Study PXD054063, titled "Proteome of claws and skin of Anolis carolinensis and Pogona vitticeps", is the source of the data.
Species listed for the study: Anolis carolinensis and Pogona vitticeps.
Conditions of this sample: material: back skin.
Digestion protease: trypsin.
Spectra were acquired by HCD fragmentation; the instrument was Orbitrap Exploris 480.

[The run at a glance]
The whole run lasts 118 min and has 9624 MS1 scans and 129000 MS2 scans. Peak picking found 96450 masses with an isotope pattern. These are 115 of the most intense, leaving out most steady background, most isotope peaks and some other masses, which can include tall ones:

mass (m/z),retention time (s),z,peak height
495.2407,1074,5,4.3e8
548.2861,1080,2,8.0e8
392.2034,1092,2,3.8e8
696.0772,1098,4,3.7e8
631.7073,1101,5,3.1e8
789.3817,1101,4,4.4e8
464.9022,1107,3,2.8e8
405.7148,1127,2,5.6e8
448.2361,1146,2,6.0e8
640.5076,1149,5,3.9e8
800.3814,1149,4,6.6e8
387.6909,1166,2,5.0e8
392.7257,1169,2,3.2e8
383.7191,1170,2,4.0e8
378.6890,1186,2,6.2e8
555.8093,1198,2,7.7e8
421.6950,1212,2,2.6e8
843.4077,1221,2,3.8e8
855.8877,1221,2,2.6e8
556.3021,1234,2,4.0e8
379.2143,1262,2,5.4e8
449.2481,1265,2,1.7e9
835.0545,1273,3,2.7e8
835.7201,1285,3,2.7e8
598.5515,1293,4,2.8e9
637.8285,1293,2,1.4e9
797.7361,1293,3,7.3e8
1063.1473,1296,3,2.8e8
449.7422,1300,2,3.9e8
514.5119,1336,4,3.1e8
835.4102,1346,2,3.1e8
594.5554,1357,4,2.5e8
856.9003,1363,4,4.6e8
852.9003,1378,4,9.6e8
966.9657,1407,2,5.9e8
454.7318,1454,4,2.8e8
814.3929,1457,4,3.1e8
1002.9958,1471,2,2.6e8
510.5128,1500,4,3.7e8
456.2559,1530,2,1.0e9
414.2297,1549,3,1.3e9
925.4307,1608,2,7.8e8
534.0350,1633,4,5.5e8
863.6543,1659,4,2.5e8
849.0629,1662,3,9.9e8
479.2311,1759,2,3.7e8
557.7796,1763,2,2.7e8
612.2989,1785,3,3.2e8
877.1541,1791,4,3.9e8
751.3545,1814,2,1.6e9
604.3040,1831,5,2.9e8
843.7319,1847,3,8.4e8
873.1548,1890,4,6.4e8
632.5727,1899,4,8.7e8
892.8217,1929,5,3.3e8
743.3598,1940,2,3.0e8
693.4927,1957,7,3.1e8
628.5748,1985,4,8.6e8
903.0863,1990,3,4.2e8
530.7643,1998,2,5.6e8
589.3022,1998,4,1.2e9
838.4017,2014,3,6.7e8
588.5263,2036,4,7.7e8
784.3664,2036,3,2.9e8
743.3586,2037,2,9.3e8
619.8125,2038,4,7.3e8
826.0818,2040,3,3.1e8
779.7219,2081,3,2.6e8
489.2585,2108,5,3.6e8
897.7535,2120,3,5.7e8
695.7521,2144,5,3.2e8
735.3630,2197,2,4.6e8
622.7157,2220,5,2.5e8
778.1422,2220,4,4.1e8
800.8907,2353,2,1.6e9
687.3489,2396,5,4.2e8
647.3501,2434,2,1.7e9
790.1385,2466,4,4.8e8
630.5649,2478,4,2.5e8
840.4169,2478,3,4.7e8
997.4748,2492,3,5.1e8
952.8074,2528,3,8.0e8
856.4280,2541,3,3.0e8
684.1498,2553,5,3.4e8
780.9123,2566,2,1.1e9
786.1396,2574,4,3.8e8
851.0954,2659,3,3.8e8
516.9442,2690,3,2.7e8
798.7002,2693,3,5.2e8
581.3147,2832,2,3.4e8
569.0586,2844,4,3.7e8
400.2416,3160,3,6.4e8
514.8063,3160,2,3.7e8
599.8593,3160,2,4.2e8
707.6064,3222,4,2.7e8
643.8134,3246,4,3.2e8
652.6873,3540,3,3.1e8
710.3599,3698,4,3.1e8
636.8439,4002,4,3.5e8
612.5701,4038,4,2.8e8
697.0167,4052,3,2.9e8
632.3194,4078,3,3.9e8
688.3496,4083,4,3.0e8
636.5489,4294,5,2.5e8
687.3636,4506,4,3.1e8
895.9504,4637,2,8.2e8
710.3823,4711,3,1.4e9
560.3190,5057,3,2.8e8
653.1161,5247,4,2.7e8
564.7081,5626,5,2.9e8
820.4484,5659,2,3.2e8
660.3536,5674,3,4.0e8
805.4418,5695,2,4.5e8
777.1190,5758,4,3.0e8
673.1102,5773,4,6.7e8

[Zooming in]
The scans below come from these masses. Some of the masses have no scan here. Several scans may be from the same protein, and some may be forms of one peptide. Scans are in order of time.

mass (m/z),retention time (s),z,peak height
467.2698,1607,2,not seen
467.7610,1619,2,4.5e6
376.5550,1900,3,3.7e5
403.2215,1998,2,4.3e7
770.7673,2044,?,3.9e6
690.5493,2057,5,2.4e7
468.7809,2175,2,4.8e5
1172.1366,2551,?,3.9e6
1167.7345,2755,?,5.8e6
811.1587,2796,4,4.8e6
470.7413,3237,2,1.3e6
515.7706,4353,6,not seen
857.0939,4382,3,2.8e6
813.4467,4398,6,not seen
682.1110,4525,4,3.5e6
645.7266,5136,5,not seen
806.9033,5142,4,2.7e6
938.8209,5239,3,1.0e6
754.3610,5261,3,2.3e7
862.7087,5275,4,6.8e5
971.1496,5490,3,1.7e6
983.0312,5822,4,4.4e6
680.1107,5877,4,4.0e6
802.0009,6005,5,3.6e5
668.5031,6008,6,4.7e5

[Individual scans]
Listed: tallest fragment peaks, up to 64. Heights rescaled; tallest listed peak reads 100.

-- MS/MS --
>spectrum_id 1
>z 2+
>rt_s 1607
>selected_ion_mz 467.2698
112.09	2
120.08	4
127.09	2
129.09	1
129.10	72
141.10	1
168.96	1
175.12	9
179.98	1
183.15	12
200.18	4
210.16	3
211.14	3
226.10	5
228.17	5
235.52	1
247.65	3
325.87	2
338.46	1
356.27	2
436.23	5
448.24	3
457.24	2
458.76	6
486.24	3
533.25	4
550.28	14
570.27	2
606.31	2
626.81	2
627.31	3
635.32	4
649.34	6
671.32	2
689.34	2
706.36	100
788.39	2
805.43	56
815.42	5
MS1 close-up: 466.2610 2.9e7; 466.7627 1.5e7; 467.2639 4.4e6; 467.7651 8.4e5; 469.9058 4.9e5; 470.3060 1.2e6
Proposed sequence: KVGVNGFGR, confident
From: Glyceraldehyde-3-phosphate dehydrogenase (GAPDH, A0A6J0UNX2)
Peaks accounted for:
- 706.36: y7
- 805.43: y8
- 550.28: y5
- 175.12: y1
- 649.34: y6
- 458.76: parent-NH3++
- 228.17: b2
- 436.23: y4
- 533.25: y5-NH3
- 120.08: imm F
- 200.18: a2
- 210.16: b2-H2O
- 211.14: b2-NH3
- 689.34: y7-NH3
- 112.09: imm R-NH3

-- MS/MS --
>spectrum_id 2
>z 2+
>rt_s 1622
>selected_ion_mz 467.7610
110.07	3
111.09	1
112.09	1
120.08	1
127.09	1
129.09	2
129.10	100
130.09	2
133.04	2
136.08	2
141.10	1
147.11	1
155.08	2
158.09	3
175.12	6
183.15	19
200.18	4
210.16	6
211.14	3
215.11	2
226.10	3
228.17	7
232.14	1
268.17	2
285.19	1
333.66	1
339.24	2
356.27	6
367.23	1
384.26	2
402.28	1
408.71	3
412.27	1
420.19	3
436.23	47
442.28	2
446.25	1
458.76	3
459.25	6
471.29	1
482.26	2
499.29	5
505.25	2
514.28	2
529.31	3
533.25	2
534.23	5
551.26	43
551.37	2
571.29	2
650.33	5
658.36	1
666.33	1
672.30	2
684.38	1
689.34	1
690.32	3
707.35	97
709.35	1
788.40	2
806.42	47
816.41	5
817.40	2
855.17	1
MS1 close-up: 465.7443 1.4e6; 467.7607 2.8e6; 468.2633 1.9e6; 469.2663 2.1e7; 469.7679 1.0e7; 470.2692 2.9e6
Against scan 1, this peptide measures about 0.98 Da heavier. Recurring here: scan 1's b2, y1 and y4. Shifted by that mass: that scan's y5 to 551.26, y6 to 650.33, y7 to 707.35, y8 to 806.42.
Proposed sequence: KVGVN[+0.9840]GFGR, confident
From: Glyceraldehyde-3-phosphate dehydrogenase (GAPDH, A0A6J0UNX2)
Peaks accounted for:
- 707.35: y7
- 806.42: y8
- 436.23: y4
- 551.26: y5
- 228.17: b2
- 175.12: y1
- 459.25: parent-NH3++
- 210.16: b2-H2O
- 356.27: a4
- 534.23: y5-NH3
- 650.33: y6
- 499.29: b5
- 200.18: a2
- 690.32: y7-NH3
- 211.14: b2-NH3
- 158.09: y1-NH3
- 458.76: parent-H2O++
- 215.11: y2-NH3
- 384.26: b4
- 268.17: b3-NH3
- 482.26: b5-NH3
- 232.14: y2
- 367.23: b4-NH3
- 285.19: b3
- 112.09: imm R-NH3
- 120.08: imm F

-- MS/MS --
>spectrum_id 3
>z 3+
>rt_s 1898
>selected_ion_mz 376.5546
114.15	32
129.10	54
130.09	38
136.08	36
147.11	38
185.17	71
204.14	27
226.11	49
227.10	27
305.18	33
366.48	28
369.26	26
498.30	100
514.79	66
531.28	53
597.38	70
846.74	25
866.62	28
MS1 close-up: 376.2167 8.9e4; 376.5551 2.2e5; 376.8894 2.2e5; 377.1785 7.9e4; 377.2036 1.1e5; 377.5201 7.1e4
Proposed sequence: VIRIDPETGK, confident
From: Regucalcin (LOC110080695, A0A6J0U2F8)
Peaks accounted for:
- 498.30: IRID internal
- 185.17: a2
- 597.38: b5
- 514.79: y9++
- 129.10: y1-H2O
- 531.28: y5
- 130.09: y1-NH3
- 147.11: y1
- 305.18: y3
- 204.14: y2
- 227.10: PE internal
- 369.26: b3

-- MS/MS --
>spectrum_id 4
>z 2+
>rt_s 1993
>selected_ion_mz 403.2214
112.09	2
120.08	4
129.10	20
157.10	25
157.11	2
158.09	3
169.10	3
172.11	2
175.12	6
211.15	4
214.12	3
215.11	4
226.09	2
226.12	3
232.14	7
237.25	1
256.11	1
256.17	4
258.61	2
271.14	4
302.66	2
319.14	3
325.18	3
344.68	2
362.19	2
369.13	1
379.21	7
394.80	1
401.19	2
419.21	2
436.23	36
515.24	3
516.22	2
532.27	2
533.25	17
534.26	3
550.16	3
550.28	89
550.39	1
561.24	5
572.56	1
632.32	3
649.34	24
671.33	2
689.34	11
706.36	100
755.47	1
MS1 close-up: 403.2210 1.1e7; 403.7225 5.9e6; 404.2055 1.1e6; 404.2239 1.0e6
Relative to scan 1, this peptide measures about 128.10 Da lighter. The peaks in common include that scan's y1, y4, y5, y6 and y7.
Proposed sequence: VGVNGFGR, confident
From: Glyceraldehyde-3-phosphate dehydrogenase (GAPDH, A0A6J0UNX2)
Peaks accounted for:
- 706.36: y7
- 550.28: y5
- 436.23: y4
- 157.10: b2
- 649.34: y6
- 129.10: a2
- 533.25: y5-NH3
- 689.34: y7-NH3
- 232.14: y2
- 379.21: y3
- 175.12: y1
- 256.17: b3
- 271.14: GVN internal
- 215.11: y2-NH3
- 120.08: imm F
- 214.12: VN internal
- 319.14: NGF internal
- 158.09: y1-NH3
- 632.32: y6-NH3
- 419.21: y4-NH3
- 362.19: y3-NH3
- 112.09: imm R-NH3

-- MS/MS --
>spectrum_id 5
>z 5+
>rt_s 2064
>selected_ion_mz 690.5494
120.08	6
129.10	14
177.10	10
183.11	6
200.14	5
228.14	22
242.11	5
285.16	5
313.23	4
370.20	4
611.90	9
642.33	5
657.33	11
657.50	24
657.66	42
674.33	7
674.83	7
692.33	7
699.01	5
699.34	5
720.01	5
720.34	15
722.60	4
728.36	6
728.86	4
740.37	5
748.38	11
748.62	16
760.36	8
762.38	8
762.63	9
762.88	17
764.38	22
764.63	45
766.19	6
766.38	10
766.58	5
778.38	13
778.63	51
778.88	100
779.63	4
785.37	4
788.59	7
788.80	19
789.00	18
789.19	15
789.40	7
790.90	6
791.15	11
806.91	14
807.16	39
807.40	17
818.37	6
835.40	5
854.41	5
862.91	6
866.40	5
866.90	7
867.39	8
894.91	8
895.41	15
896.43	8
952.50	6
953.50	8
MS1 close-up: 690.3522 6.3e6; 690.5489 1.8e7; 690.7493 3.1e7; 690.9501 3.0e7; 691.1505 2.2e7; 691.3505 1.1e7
Proposed sequence: unassigned

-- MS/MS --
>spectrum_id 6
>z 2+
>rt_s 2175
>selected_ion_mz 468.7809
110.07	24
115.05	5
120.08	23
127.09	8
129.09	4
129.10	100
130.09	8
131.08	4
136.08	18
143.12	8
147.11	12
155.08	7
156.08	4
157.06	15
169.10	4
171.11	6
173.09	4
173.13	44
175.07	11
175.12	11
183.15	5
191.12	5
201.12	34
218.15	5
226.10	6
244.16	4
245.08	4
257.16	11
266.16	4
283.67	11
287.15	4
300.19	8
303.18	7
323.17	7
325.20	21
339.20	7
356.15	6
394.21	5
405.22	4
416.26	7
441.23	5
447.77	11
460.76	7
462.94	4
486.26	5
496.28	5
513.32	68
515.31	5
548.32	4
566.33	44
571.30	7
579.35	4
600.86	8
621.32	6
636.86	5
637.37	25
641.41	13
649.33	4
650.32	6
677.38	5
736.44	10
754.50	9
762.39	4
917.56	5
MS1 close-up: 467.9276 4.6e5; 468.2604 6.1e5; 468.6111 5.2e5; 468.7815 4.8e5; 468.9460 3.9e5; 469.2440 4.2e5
Proposed sequence: SLVAPPGAPK, leaning
From: Eukaryotic peptide chain release factor GTP-binding subunit ERF3A isoform X1 (GSPT1, A0ABM5F0L6), if the peptide is right
Peaks accounted for:
- 129.10: y1-H2O
- 566.33: y6
- 173.13: a2
- 201.12: b2
- 637.37: y7
- 147.11: y1
- 283.67: y6++
- 736.44: y8
- 300.19: b3
- 130.09: y1-NH3
- 323.17: APPG internal
- 244.16: y2

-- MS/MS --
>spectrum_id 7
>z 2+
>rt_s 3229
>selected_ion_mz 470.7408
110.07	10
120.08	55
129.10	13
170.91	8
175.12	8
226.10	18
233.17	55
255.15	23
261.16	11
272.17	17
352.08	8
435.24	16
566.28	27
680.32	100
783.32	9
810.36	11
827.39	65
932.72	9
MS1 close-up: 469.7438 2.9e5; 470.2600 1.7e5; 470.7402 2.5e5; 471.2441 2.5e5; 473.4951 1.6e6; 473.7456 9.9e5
Proposed sequence: IFNMYPR, confident
From: Dihydropyrimidinase-related protein 3 isoform X1 (DPYSL3, A0A6J0UNJ9)
Peaks accounted for:
- 680.32: y5
- 827.39: y6
- 233.17: a2
- 120.08: imm F
- 566.28: y4
- 255.15: y2-NH3
- 272.17: y2
- 435.24: y3
- 261.16: b2
- 810.36: y6-NH3
- 175.12: y1

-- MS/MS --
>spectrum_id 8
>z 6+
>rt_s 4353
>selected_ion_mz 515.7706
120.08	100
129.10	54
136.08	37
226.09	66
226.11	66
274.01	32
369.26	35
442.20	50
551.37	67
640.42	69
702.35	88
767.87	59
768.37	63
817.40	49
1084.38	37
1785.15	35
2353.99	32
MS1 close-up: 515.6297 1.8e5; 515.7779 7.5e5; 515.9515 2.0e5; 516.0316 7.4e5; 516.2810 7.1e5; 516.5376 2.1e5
Proposed sequence: RVIISAPSADAPMFVMGVNHEKYDNSLK, tentative
From: Glyceraldehyde-3-phosphate dehydrogenase (GAPDH, A0A6J0UNX2), if the peptide is right
Peaks accounted for:
- 120.08: imm F
- 702.35: y12++
- 640.42: b6
- 551.37: b5-H2O
- 768.37: y13++ 13C
- 767.87: y13++
- 129.10: y1-H2O
- 442.20: PSADA internal
- 817.40: y14++
- 136.08: imm Y
- 369.26: b3

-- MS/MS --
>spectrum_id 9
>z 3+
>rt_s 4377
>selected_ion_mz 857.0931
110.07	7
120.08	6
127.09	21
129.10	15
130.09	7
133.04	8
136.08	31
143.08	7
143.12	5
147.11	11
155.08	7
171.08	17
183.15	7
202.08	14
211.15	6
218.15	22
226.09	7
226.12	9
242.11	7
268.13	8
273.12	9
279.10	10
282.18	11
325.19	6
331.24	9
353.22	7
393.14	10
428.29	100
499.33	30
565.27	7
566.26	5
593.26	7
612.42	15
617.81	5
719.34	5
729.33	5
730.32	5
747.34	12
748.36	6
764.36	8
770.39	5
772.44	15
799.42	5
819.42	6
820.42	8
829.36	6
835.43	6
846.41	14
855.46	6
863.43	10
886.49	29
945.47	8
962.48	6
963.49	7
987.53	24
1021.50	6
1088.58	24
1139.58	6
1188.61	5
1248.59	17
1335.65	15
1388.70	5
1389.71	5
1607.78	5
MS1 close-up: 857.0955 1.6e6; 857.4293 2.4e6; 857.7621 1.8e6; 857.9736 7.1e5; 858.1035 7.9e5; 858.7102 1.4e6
Proposed sequence: YDNSLK[+43.0058]VVSNASC[+57.0215]TTNC[+57.0215]LAPLAK, fairly confident
From: Glyceraldehyde-3-phosphate dehydrogenase (GAPDH, A0A6J0UNX2)
Peaks accounted for:
- 428.29: y4
- 136.08: imm Y
- 499.33: y5
- 886.49: y8
- 1088.58: y10
- 987.53: y9
- 218.15: y2
- 612.42: y6
- 129.10: y1-H2O
- 772.44: y7
- 1335.65: y12
- 846.41: b7-NH3
- 202.08: NS internal
- 747.34: b6-NH3
- 147.11: y1
- 282.18: LAP internal
- 279.10: b2
- 863.43: b7
- 393.14: b3
- 273.12: SNA internal
- 331.24: y3
- 133.04: imm C(cam)
- 945.47: b8-NH3
- 764.36: b6
- 565.27: a5
- 593.26: b5
- 130.09: y1-NH3
- 183.15: PL-CO internal
- 353.22: APLA internal
- 211.15: PL internal
- 617.81: b11++
- 1607.78: y15

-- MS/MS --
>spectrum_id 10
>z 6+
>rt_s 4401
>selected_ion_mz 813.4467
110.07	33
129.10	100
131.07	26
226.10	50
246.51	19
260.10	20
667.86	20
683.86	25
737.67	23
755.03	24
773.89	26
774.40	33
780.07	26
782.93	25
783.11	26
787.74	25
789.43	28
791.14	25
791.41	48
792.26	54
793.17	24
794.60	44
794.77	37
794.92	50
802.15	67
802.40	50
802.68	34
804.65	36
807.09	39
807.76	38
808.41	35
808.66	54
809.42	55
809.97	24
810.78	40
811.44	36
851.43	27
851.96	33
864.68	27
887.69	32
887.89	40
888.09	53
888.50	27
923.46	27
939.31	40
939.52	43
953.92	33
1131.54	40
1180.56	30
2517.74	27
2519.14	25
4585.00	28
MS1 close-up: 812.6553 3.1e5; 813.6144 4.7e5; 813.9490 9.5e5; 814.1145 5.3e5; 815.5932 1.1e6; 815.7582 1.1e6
Proposed sequence: none found

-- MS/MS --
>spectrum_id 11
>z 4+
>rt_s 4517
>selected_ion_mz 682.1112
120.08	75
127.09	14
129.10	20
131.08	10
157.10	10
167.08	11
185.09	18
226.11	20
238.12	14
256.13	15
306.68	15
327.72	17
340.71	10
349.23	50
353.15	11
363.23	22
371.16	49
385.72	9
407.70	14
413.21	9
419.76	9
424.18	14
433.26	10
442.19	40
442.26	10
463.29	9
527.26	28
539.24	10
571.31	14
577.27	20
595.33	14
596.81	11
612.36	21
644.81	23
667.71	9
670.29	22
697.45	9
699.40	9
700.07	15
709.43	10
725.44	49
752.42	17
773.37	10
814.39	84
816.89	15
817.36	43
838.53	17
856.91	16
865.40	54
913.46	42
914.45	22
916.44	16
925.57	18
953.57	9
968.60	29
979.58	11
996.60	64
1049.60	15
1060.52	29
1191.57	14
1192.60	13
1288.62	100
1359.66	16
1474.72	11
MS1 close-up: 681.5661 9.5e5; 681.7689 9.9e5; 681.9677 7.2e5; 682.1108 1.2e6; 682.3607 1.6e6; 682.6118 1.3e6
Proposed sequence: GGAK[+43.0058]RVIISAPSADAPMFVMGVNHEK, fairly confident
From: Glyceraldehyde-3-phosphate dehydrogenase (GAPDH, A0A6J0UNX2)
Peaks accounted for:
- 1288.62: y11
- 814.39: y7
- 120.08: imm F
- 996.60: b10
- 865.40: y16++
- 371.16: PSAD internal
- 725.44: b7
- 913.46: y8
- 442.19: PSADA internal
- 1060.52: y9
- 968.60: a10
- 527.26: y4
- 644.81: y11++
- 363.23: b7++
- 612.36: b6
- 577.27: y16+++
- 129.10: y1-H2O
- 925.57: b9
- 185.09: PS internal
- 838.53: b8
- 1359.66: y12
- 856.91: y16-NH3++
- 306.68: b6++
- 816.89: y15++
- 256.13: SAP internal
- 238.12: SAP-H2O internal
- 1191.57: y10
- 595.33: b6-NH3
- 407.70: y7++
- 979.58: b10-NH3
- 167.08: PS-H2O internal
- 157.10: GV internal
- 773.37: y14++
- 697.45: a7
- 463.29: b9++
- 419.76: b8++
- 413.21: y3

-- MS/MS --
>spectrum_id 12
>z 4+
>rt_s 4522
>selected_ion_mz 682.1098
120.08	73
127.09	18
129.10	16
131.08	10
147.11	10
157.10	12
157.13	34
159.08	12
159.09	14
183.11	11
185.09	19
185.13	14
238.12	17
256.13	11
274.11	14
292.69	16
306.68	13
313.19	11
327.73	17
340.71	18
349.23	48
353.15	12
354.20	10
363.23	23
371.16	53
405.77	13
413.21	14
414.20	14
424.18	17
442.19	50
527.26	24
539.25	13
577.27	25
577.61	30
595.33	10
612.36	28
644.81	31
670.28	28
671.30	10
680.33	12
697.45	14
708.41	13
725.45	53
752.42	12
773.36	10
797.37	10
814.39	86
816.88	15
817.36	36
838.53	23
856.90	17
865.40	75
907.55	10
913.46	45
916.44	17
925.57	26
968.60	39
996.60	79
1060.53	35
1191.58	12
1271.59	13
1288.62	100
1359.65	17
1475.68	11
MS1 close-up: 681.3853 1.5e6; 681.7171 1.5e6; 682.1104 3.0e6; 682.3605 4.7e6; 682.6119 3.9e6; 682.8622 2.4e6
The same precursor as scan 11 and at about the same time. Shared peaks include scan 11's y10, y11, y11++, y12, y14++, y15++, y16++ and y16+++.
Proposed sequence: GGAK[+43.0058]RVIISAPSADAPMFVMGVNHEK, fairly confident
From: Glyceraldehyde-3-phosphate dehydrogenase (GAPDH, A0A6J0UNX2)
Peaks accounted for:
- 1288.62: y11
- 814.39: y7
- 996.60: b10
- 865.40: y16++
- 120.08: imm F
- 371.16: PSAD internal
- 725.45: b7
- 442.19: PSADA internal
- 913.46: y8
- 968.60: a10
- 1060.53: y9
- 644.81: y11++
- 577.61: y16+++ 13C
- 612.36: b6
- 925.57: b9
- 577.27: y16+++
- 527.26: y4
- 363.23: b7++
- 838.53: b8
- 185.09: PS internal
- 238.12: SAP-H2O internal
- 1359.65: y12
- 856.90: y16-NH3++
- 129.10: y1-H2O
- 816.88: y15++
- 413.21: y3
- 274.11: SAD internal
- 708.41: b7-NH3
- 539.25: PSADAP internal
- 306.68: b6++
- 1271.59: y11-NH3
- 157.10: GV internal
- 159.08: SA internal
- 680.33: y12++
- 1191.58: y10
- 256.13: SAP internal
- 907.55: b9-H2O
- 773.36: y14++
- 797.37: y7-NH3
- 131.08: SA-CO internal
- 147.11: y1
- 595.33: b6-NH3

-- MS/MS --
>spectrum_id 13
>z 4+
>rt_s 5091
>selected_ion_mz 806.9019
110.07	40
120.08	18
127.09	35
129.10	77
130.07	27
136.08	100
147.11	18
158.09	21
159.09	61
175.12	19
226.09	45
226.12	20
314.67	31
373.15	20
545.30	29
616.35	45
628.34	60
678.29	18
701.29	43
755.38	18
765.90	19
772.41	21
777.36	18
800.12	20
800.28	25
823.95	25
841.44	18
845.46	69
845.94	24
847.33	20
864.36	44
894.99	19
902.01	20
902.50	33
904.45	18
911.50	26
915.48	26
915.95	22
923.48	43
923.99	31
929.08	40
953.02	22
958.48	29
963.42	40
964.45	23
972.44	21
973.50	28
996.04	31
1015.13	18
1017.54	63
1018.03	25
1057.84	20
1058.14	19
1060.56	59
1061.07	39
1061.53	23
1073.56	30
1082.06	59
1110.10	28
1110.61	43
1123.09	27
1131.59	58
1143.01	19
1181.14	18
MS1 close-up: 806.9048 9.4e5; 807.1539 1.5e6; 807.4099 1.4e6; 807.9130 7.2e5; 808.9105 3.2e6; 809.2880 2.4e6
Proposed sequence: WADAGAEYVVESTGVFTTTEKASAHLK[+43.0058]GGAK, doubtful
From: Glyceraldehyde-3-phosphate dehydrogenase (GAPDH, A0A6J0UNX2), if the peptide is right
Peaks accounted for:
- 136.08: imm Y
- 129.10: y1-H2O
- 845.46: y16++
- 1017.54: y20++
- 159.09: imm W
- 1082.06: y21++
- 1131.59: y22++
- 864.36: b8
- 701.29: b7
- 110.07: imm H
- 963.42: b9
- 1073.56: y21-NH3++
- 1123.09: y22-NH3++
- 911.50: y9
- 373.15: b3
- 894.99: y17++
- 120.08: imm F
- 1181.14: y23++
- 147.11: y1

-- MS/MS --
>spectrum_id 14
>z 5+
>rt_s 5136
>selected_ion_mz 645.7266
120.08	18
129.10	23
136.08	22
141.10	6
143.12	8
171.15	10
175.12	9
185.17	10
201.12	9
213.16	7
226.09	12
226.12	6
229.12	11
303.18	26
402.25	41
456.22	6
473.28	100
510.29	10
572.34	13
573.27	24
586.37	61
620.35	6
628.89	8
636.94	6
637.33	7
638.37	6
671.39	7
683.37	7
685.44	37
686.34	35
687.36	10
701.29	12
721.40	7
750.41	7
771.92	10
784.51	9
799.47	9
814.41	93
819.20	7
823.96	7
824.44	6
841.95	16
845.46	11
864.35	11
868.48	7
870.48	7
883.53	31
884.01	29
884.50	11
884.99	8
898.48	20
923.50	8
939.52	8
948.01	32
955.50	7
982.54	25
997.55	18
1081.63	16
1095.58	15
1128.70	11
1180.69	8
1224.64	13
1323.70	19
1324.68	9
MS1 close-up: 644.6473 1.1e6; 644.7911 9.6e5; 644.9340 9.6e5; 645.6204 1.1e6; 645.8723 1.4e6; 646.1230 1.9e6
Proposed sequence: WADAGAEYVVESTGVFTTTEKASAHLK[+43.0058]GGAK, doubtful; alternatively WADAGAEYVVESTGVFTTTEKASAHLKGGAK[+43.0058], doubtful
Same sequence; the site is what is uncertain.
From: Glyceraldehyde-3-phosphate dehydrogenase (GAPDH, A0A6J0UNX2), if the peptide is right
Fragments explained for the leading candidate:
- 982.54: y10
- 129.10: y1-H2O
- 136.08: imm Y
- 1323.70: y13-NH3
- 120.08: imm F
- 701.29: b7
- 864.35: b8
- 845.46: y16++
- 771.92: y15++
- 201.12: y2-NH3
- 923.50: y18++
- 721.40: y14++
- 620.35: y12++

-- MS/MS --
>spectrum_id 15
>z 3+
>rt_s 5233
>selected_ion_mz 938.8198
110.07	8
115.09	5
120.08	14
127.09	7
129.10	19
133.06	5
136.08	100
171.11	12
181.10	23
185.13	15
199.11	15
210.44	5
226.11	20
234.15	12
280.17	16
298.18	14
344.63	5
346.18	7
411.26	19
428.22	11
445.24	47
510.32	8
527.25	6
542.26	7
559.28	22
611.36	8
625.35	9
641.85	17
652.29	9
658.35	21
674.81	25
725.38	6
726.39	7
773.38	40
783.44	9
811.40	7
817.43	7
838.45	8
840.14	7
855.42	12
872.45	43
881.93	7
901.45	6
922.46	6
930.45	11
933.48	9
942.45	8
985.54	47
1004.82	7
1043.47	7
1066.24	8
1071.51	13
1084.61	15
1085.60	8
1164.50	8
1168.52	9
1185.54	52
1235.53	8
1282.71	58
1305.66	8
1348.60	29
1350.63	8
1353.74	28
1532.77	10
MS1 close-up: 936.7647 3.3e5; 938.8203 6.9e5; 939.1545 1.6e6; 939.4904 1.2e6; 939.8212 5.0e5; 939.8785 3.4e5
Proposed sequence: IAIGGQADESENYIAPTVLVDVNPNSK, confident
From: Aldehyde dehydrogenase (LOC110087420, A0ABM5ENH0)
Peaks accounted for:
- 136.08: imm Y
- 1282.71: y12
- 1185.54: b12
- 985.54: y9
- 445.24: y4
- 872.45: y8
- 773.38: y7
- 1348.60: b13
- 1353.74: y13
- 181.10: PT-H2O internal
- 559.28: y5
- 658.35: y6
- 411.26: PTVL internal
- 129.10: y1-H2O
- 641.85: y12++
- 280.17: PTV-H2O internal
- 1084.61: y10
- 199.11: PT internal
- 185.13: b2
- 298.18: PTV internal
- 1071.51: b11
- 171.11: IG internal
- 855.42: b9
- 234.15: y2
- 428.22: y4-NH3
- 1168.52: b12-NH3
- 942.45: b10
- 611.36: b7
- 726.39: b8
- 542.26: y5-NH3

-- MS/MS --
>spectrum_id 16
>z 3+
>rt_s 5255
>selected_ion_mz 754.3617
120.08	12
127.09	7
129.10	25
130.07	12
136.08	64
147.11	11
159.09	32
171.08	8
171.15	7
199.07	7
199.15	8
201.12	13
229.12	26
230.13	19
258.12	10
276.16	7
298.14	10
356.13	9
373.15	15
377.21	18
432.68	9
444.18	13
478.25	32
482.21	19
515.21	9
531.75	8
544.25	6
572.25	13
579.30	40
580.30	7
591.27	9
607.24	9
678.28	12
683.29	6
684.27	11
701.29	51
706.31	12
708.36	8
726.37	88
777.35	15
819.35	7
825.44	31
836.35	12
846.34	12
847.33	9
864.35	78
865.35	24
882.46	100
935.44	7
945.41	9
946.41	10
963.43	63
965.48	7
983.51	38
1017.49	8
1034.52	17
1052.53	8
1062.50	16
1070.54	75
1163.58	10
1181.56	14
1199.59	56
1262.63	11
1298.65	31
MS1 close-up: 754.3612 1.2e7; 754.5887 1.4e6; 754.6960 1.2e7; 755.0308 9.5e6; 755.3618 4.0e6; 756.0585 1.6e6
Proposed sequence: WADAGAEYVVESTGVFTTTEK, confident
From: Glyceraldehyde-3-phosphate dehydrogenase (GAPDH, A0A6J0UNX2)
Peaks accounted for:
- 882.46: y8
- 726.37: y6
- 864.35: b8
- 1070.54: y10
- 136.08: imm Y
- 963.43: b9
- 1199.59: y11
- 701.29: b7
- 579.30: y5
- 983.51: y9
- 478.25: y4
- 159.09: imm W
- 825.44: y7
- 1298.65: y12
- 229.12: VE internal
- 129.10: y1-H2O
- 230.13: a2
- 377.21: y3
- 1062.50: b10
- 373.15: b3
- 201.12: VE-CO internal
- 572.25: b6
- 120.08: imm F
- 846.34: b8-H2O
- 147.11: y1
- 946.41: b9-H2O 13C
- 945.41: b9-H2O
- 708.36: y6-H2O
- 1052.53: y10-H2O
- 199.15: VV internal
- 276.16: y2
- 171.15: VV-CO internal
- 544.25: a6
- 683.29: b7-H2O

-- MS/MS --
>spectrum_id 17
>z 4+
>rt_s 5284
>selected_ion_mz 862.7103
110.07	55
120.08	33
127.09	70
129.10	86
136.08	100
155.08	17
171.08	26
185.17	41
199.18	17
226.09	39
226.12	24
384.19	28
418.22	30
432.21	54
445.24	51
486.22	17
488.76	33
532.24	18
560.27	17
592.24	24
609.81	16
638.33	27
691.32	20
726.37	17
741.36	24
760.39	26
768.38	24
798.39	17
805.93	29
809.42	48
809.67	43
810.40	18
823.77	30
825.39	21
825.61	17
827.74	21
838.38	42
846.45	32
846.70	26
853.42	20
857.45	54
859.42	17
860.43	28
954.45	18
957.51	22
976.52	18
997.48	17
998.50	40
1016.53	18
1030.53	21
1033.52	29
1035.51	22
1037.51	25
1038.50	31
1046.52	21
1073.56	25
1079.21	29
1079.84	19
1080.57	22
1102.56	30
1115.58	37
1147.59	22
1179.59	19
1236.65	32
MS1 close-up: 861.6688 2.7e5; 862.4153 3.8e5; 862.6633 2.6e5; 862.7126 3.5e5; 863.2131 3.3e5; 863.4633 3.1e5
Proposed sequence: VIHDNFHIIEGLM[+15.9949]TTVHAITATQKTVDGPSGK at M+1, fairly confident
From: Glyceraldehyde-3-phosphate dehydrogenase (GAPDH, A0A6J0UNX2)
Peaks accounted for:
- 129.10: y1-H2O
- 110.07: imm H
- 432.21: b7++
- 445.24: y5
- 185.17: a2
- 120.08: imm F
- 488.76: b8++
- 846.45: y17-H2O++
- 805.93: y16++
- 860.43: b15-H2O++
- 638.33: b11++
- 760.39: y8
- 768.38: b13++
- 1179.59: y23++
- 1016.53: y10
- 810.40: b14-NH3++
- 726.37: b6
- 560.27: y6
- 609.81: b10++

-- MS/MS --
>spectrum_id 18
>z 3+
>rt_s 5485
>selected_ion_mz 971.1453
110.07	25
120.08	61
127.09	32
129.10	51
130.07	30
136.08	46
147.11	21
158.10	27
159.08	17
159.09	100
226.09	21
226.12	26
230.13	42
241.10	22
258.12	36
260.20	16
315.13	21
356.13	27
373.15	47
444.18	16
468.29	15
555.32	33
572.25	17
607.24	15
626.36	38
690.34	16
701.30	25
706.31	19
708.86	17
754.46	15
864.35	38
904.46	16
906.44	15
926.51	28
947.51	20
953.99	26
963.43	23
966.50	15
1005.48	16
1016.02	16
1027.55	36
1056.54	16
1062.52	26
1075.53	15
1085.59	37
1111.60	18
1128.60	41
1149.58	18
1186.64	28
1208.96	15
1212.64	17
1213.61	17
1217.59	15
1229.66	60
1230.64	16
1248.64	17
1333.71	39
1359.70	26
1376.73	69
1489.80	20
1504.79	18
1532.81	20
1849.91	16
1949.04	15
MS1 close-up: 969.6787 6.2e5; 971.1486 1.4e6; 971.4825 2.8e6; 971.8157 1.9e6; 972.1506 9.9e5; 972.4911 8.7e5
Compared with scan 16, the neutral mass is about 650.35 Da heavier. The peaks in common include scan 16's b3, b6, b7, b8, b9 and y1. Shifted by that mass: that scan's y2 to 926.51 (y8 here), y3 to 1027.55 (y9 here), y4 to 1128.60 (y10 here), y5 to 1229.66 (y11 here), y6 to 1376.73 (y12 here).
Proposed sequence: WADAGAEYVVESTGVFTTTEK[+43.0058]ASAHLK, tentative
From: Glyceraldehyde-3-phosphate dehydrogenase (GAPDH, A0A6J0UNX2), if the peptide is right
Peaks accounted for:
- 159.09: imm W
- 1376.73: y12
- 120.08: imm F
- 1229.66: y11
- 129.10: y1-H2O
- 373.15: b3
- 136.08: imm Y
- 230.13: a2
- 1128.60: y10
- 626.36: y6
- 864.35: b8
- 1027.55: y9
- 258.12: b2
- 555.32: y5
- 926.51: y8
- 1359.70: y12-NH3
- 110.07: imm H
- 701.30: b7
- 963.43: b9
- 147.11: y1
- 315.13: ADAG internal
- 1532.81: y14
- 1212.64: y11-NH3
- 159.08: TG internal
- 572.25: b6
- 1849.91: y17
- 260.20: y2
- 1016.02: y19-NH3++
- 444.18: b4
- 966.50: y18-NH3++
- 468.29: y4

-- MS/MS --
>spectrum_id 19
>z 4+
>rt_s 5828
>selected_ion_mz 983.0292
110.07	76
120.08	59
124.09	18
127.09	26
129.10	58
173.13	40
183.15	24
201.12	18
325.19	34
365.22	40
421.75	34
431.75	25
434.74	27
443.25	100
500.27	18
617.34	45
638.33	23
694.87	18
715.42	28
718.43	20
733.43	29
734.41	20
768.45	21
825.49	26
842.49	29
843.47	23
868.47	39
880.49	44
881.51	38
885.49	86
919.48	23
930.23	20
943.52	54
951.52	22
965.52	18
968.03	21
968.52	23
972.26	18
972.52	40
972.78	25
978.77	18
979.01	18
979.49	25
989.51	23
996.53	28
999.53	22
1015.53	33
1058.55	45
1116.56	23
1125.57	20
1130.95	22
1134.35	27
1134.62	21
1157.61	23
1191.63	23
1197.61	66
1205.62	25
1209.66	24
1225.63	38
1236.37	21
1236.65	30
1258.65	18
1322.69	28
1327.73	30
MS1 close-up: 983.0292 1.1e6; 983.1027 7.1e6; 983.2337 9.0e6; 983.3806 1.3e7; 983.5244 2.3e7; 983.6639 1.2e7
Proposed sequence: VIHDNFHIIEGLMTTVHAITATQKTVDGPSGK[+43.0058]LWR, doubtful
From: Glyceraldehyde-3-phosphate dehydrogenase (GAPDH, A0A6J0UNX2), if the peptide is right
Peaks accounted for:
- 885.49: y24+++
- 110.07: imm H
- 120.08: imm F
- 943.52: y8
- 1058.55: y9
- 868.47: y7-H2O
- 1327.73: y24++
- 434.74: y7-H2O++
- 1205.62: y22++
- 979.49: b17++
- 1157.61: y10
- 638.33: b11++
- 1258.65: y11
- 978.77: parent-NH3++++
- 694.87: b12++
- 979.01: parent-NH3++++ 13C

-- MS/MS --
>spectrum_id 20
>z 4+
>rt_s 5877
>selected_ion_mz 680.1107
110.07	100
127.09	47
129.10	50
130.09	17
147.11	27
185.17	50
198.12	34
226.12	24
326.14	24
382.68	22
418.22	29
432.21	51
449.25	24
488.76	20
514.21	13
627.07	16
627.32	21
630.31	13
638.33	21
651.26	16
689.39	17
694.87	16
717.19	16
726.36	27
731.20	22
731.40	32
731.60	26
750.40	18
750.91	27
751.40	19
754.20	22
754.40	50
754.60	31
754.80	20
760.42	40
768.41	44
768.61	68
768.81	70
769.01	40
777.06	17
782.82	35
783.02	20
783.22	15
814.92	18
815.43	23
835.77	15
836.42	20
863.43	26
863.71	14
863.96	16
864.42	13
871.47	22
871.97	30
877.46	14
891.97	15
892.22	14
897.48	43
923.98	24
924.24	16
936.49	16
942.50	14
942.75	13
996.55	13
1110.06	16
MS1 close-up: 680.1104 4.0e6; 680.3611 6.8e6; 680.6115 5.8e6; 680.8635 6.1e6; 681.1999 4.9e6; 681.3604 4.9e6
Proposed sequence: VIHDNFHIIEGLMTTVHAIT[+27.9949]ATQK, tentative; alternatively VIHDNFHIIEGLMTTVHAITAT[+27.9949]QK, tentative
Same sequence; the site is what is uncertain.
From: Glyceraldehyde-3-phosphate dehydrogenase (GAPDH, A0A6J0UNX2)
Fragments explained for the leading candidate:
- 110.07: imm H
- 432.21: b7++
- 185.17: a2
- 129.10: y1-H2O
- 897.48: y8
- 760.42: y7
- 871.97: y16++ 13C
- 726.36: b6
- 147.11: y1
- 449.25: y8++
- 815.43: y15++ 13C
- 871.47: y16++
- 638.33: b11++
- 488.76: b8++
- 750.40: y14++
- 814.92: y15++
- 689.39: y6
- 130.09: y1-NH3
- 627.07: y22++++
- 694.87: b12++
- 835.77: y22+++
- 514.21: HDNF internal
- 996.55: y9

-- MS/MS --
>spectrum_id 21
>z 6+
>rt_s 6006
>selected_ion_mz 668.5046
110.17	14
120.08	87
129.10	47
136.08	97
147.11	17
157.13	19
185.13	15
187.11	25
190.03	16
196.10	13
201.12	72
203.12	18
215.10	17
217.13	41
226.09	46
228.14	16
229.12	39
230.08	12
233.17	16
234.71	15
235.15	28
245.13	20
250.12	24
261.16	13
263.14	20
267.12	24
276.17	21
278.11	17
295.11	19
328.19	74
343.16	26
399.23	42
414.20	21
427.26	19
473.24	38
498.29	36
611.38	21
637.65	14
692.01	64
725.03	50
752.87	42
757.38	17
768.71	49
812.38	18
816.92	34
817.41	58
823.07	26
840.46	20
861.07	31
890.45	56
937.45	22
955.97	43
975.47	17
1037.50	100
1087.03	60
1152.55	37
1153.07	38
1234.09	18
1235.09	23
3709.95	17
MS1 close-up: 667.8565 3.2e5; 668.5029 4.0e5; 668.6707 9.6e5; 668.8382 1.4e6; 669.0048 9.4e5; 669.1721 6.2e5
Proposed sequence: VDIVAINDPFIDLNYMVYMFKYDSTHGRFHGTVK, fairly confident
From: Glyceraldehyde-3-phosphate dehydrogenase (GAPDH, A0A6J0UNX2)
Peaks accounted for:
- 1037.50: y17++
- 136.08: imm Y
- 120.08: imm F
- 328.19: b3
- 201.12: TV internal
- 692.01: y17+++
- 1087.03: y18++
- 890.45: y15++
- 725.03: y18+++
- 768.71: y19+++
- 129.10: y1-H2O
- 955.97: y16++
- 399.23: DIVA internal
- 752.87: y13++
- 217.13: PF-CO internal
- 229.12: DI internal
- 473.24: DPFI internal
- 1152.55: y19++
- 498.29: b5
- 816.92: y14++
- 861.07: y21+++
- 235.15: VY-CO internal
- 343.16: IND internal
- 823.07: y20+++
- 187.11: a2
- 250.12: NY-CO internal
- 267.12: YM-CO internal
- 276.17: FK internal
- 611.38: b6
- 263.14: VY internal
- 245.13: PF internal
- 840.46: b8
- 427.26: b4
- 157.13: AI-CO internal
- 295.11: YM internal
- 1234.09: y20++
- 147.11: y1
- 278.11: NY internal
- 215.10: b2
- 228.14: IN internal
- 233.17: FI-CO internal
- 185.13: AI internal
- 637.65: y16+++
- 261.16: FI internal
- 230.08: ND internal

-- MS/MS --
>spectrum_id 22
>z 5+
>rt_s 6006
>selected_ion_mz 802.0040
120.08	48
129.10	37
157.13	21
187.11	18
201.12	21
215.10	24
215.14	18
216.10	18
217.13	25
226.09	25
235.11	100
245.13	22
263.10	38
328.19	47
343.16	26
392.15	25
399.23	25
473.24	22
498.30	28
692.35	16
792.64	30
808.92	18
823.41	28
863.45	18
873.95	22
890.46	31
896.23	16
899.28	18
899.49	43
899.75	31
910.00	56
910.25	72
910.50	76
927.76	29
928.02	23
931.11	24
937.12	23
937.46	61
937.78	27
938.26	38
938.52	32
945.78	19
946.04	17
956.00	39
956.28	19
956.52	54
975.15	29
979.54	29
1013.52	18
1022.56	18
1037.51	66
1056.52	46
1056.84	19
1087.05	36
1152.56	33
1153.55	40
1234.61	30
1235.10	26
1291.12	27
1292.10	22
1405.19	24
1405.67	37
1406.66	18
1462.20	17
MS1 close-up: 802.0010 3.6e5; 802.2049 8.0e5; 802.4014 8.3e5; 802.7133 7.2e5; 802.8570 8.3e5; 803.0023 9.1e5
Same neutral mass as scan 21, in a different charge state and at about the same time. Shared peaks include scan 21's b2, b3, b5, y15++, y17++, y18++ and y19++.
Proposed sequence: VDIVAINDPFIDLNYMVYMFKYDSTHGRFHGTVK, fairly confident
From: Glyceraldehyde-3-phosphate dehydrogenase (GAPDH, A0A6J0UNX2)
Peaks accounted for:
- 1037.51: y17++
- 937.46: y23+++ 13C
- 120.08: imm F
- 328.19: b3
- 129.10: y1-H2O
- 1087.05: y18++
- 1152.56: y19++
- 890.46: y15++
- 498.30: b5
- 1291.12: y21++
- 343.16: IND internal
- 399.23: DIVA internal
- 215.10: b2
- 937.12: y23+++
- 473.24: DPFI internal
- 187.11: a2

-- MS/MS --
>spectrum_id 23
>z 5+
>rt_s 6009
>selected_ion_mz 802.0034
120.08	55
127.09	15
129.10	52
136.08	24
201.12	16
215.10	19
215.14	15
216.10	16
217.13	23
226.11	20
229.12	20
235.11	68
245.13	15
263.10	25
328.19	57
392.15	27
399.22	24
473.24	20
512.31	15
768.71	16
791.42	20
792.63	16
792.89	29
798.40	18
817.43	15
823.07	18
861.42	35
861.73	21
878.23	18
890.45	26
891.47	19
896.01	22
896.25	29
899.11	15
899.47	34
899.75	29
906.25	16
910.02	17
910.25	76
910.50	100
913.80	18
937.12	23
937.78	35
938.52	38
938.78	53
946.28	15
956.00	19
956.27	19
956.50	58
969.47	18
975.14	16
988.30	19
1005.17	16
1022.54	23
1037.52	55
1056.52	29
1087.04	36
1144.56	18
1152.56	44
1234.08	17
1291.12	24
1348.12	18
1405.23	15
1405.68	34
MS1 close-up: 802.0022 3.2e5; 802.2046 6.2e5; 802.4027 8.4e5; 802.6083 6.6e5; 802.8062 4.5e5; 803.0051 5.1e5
The same precursor as scan 22 and at about the same time. The peaks in common include scan 22's b2, b3, y15++, y17++, y18++, y19++, y21++ and y23+++.
Proposed sequence: VDIVAINDPFIDLNYMVYMFKYDSTHGRFHGTVK, fairly confident
From: Glyceraldehyde-3-phosphate dehydrogenase (GAPDH, A0A6J0UNX2)
Peaks accounted for:
- 328.19: b3
- 120.08: imm F
- 1037.52: y17++
- 129.10: y1-H2O
- 1152.56: y19++
- 1087.04: y18++
- 890.45: y15++
- 1291.12: y21++
- 399.22: DIVA internal
- 136.08: imm Y
- 937.12: y23+++
- 473.24: DPFI internal
- 215.10: b2
- 823.07: y20+++
- 798.40: parent-H2O^5
- 1234.08: y20++
- 768.71: y19+++

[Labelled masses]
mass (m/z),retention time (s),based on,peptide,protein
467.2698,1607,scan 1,KVGVNGFGR,GAPDH
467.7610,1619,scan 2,KVGVN[+0.9840]GFGR,GAPDH
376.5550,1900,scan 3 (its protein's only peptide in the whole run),VIRIDPETGK,Regucalcin (A0A6J0U2F8) (rests on one peptide)
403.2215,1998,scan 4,VGVNGFGR,GAPDH
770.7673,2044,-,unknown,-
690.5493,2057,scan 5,unknown,-
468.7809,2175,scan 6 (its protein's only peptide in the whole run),SLVAPPGAPK (uncertain),"GSPT1, if the peptide is right (rests on one peptide)"
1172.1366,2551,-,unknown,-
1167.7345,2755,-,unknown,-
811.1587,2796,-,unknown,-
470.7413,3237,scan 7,IFNMYPR,DPYSL3
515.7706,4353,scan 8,RVIISAPSADAPMFVMGVNHEKYDNSLK (uncertain),"GAPDH, if the peptide is right"
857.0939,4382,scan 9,YDNSLK[+43.0058]VVSNASC[+57.0215]TTNC[+57.0215]LAPLAK,GAPDH
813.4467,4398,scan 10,unknown,-
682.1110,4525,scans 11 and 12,GGAK[+43.0058]RVIISAPSADAPMFVMGVNHEK,GAPDH
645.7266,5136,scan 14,WADAGAEYVVESTGVFTTTEKASAHLK[+43.0058]GGAK (only a guess),"GAPDH, if the peptide is right"
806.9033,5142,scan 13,WADAGAEYVVESTGVFTTTEKASAHLK[+43.0058]GGAK (only a guess),"GAPDH, if the peptide is right"
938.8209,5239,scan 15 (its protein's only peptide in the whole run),IAIGGQADESENYIAPTVLVDVNPNSK,Aldehyde dehydrogenase (A0ABM5ENH0) (rests on one peptide)
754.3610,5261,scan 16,WADAGAEYVVESTGVFTTTEK,GAPDH
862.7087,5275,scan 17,VIHDNFHIIEGLM[+15.9949]TTVHAITATQKTVDGPSGK at M+1,GAPDH
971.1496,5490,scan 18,WADAGAEYVVESTGVFTTTEK[+43.0058]ASAHLK (uncertain),"GAPDH, if the peptide is right"
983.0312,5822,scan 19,VIHDNFHIIEGLMTTVHAITATQKTVDGPSGK[+43.0058]LWR (only a guess),"GAPDH, if the peptide is right"
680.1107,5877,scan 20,VIHDNFHIIEGLMTTVHAIT[+27.9949]ATQK (site uncertain),GAPDH
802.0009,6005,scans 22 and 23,VDIVAINDPFIDLNYMVYMFKYDSTHGRFHGTVK,GAPDH
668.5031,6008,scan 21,VDIVAINDPFIDLNYMVYMFKYDSTHGRFHGTVK,GAPDH

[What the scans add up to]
- Scans 1, 2, 4, 9, 11, 12, 16, 17, 20, 21, 22 and 23: 8 peptides of Glyceraldehyde-3-phosphate dehydrogenase (GAPDH, A0A6J0UNX2). These scans cover residues 3-11, 26-59, 85-105 and 112-192 of its 333 residues. Scans 8, 13, 14, 18 and 19 may belong here too.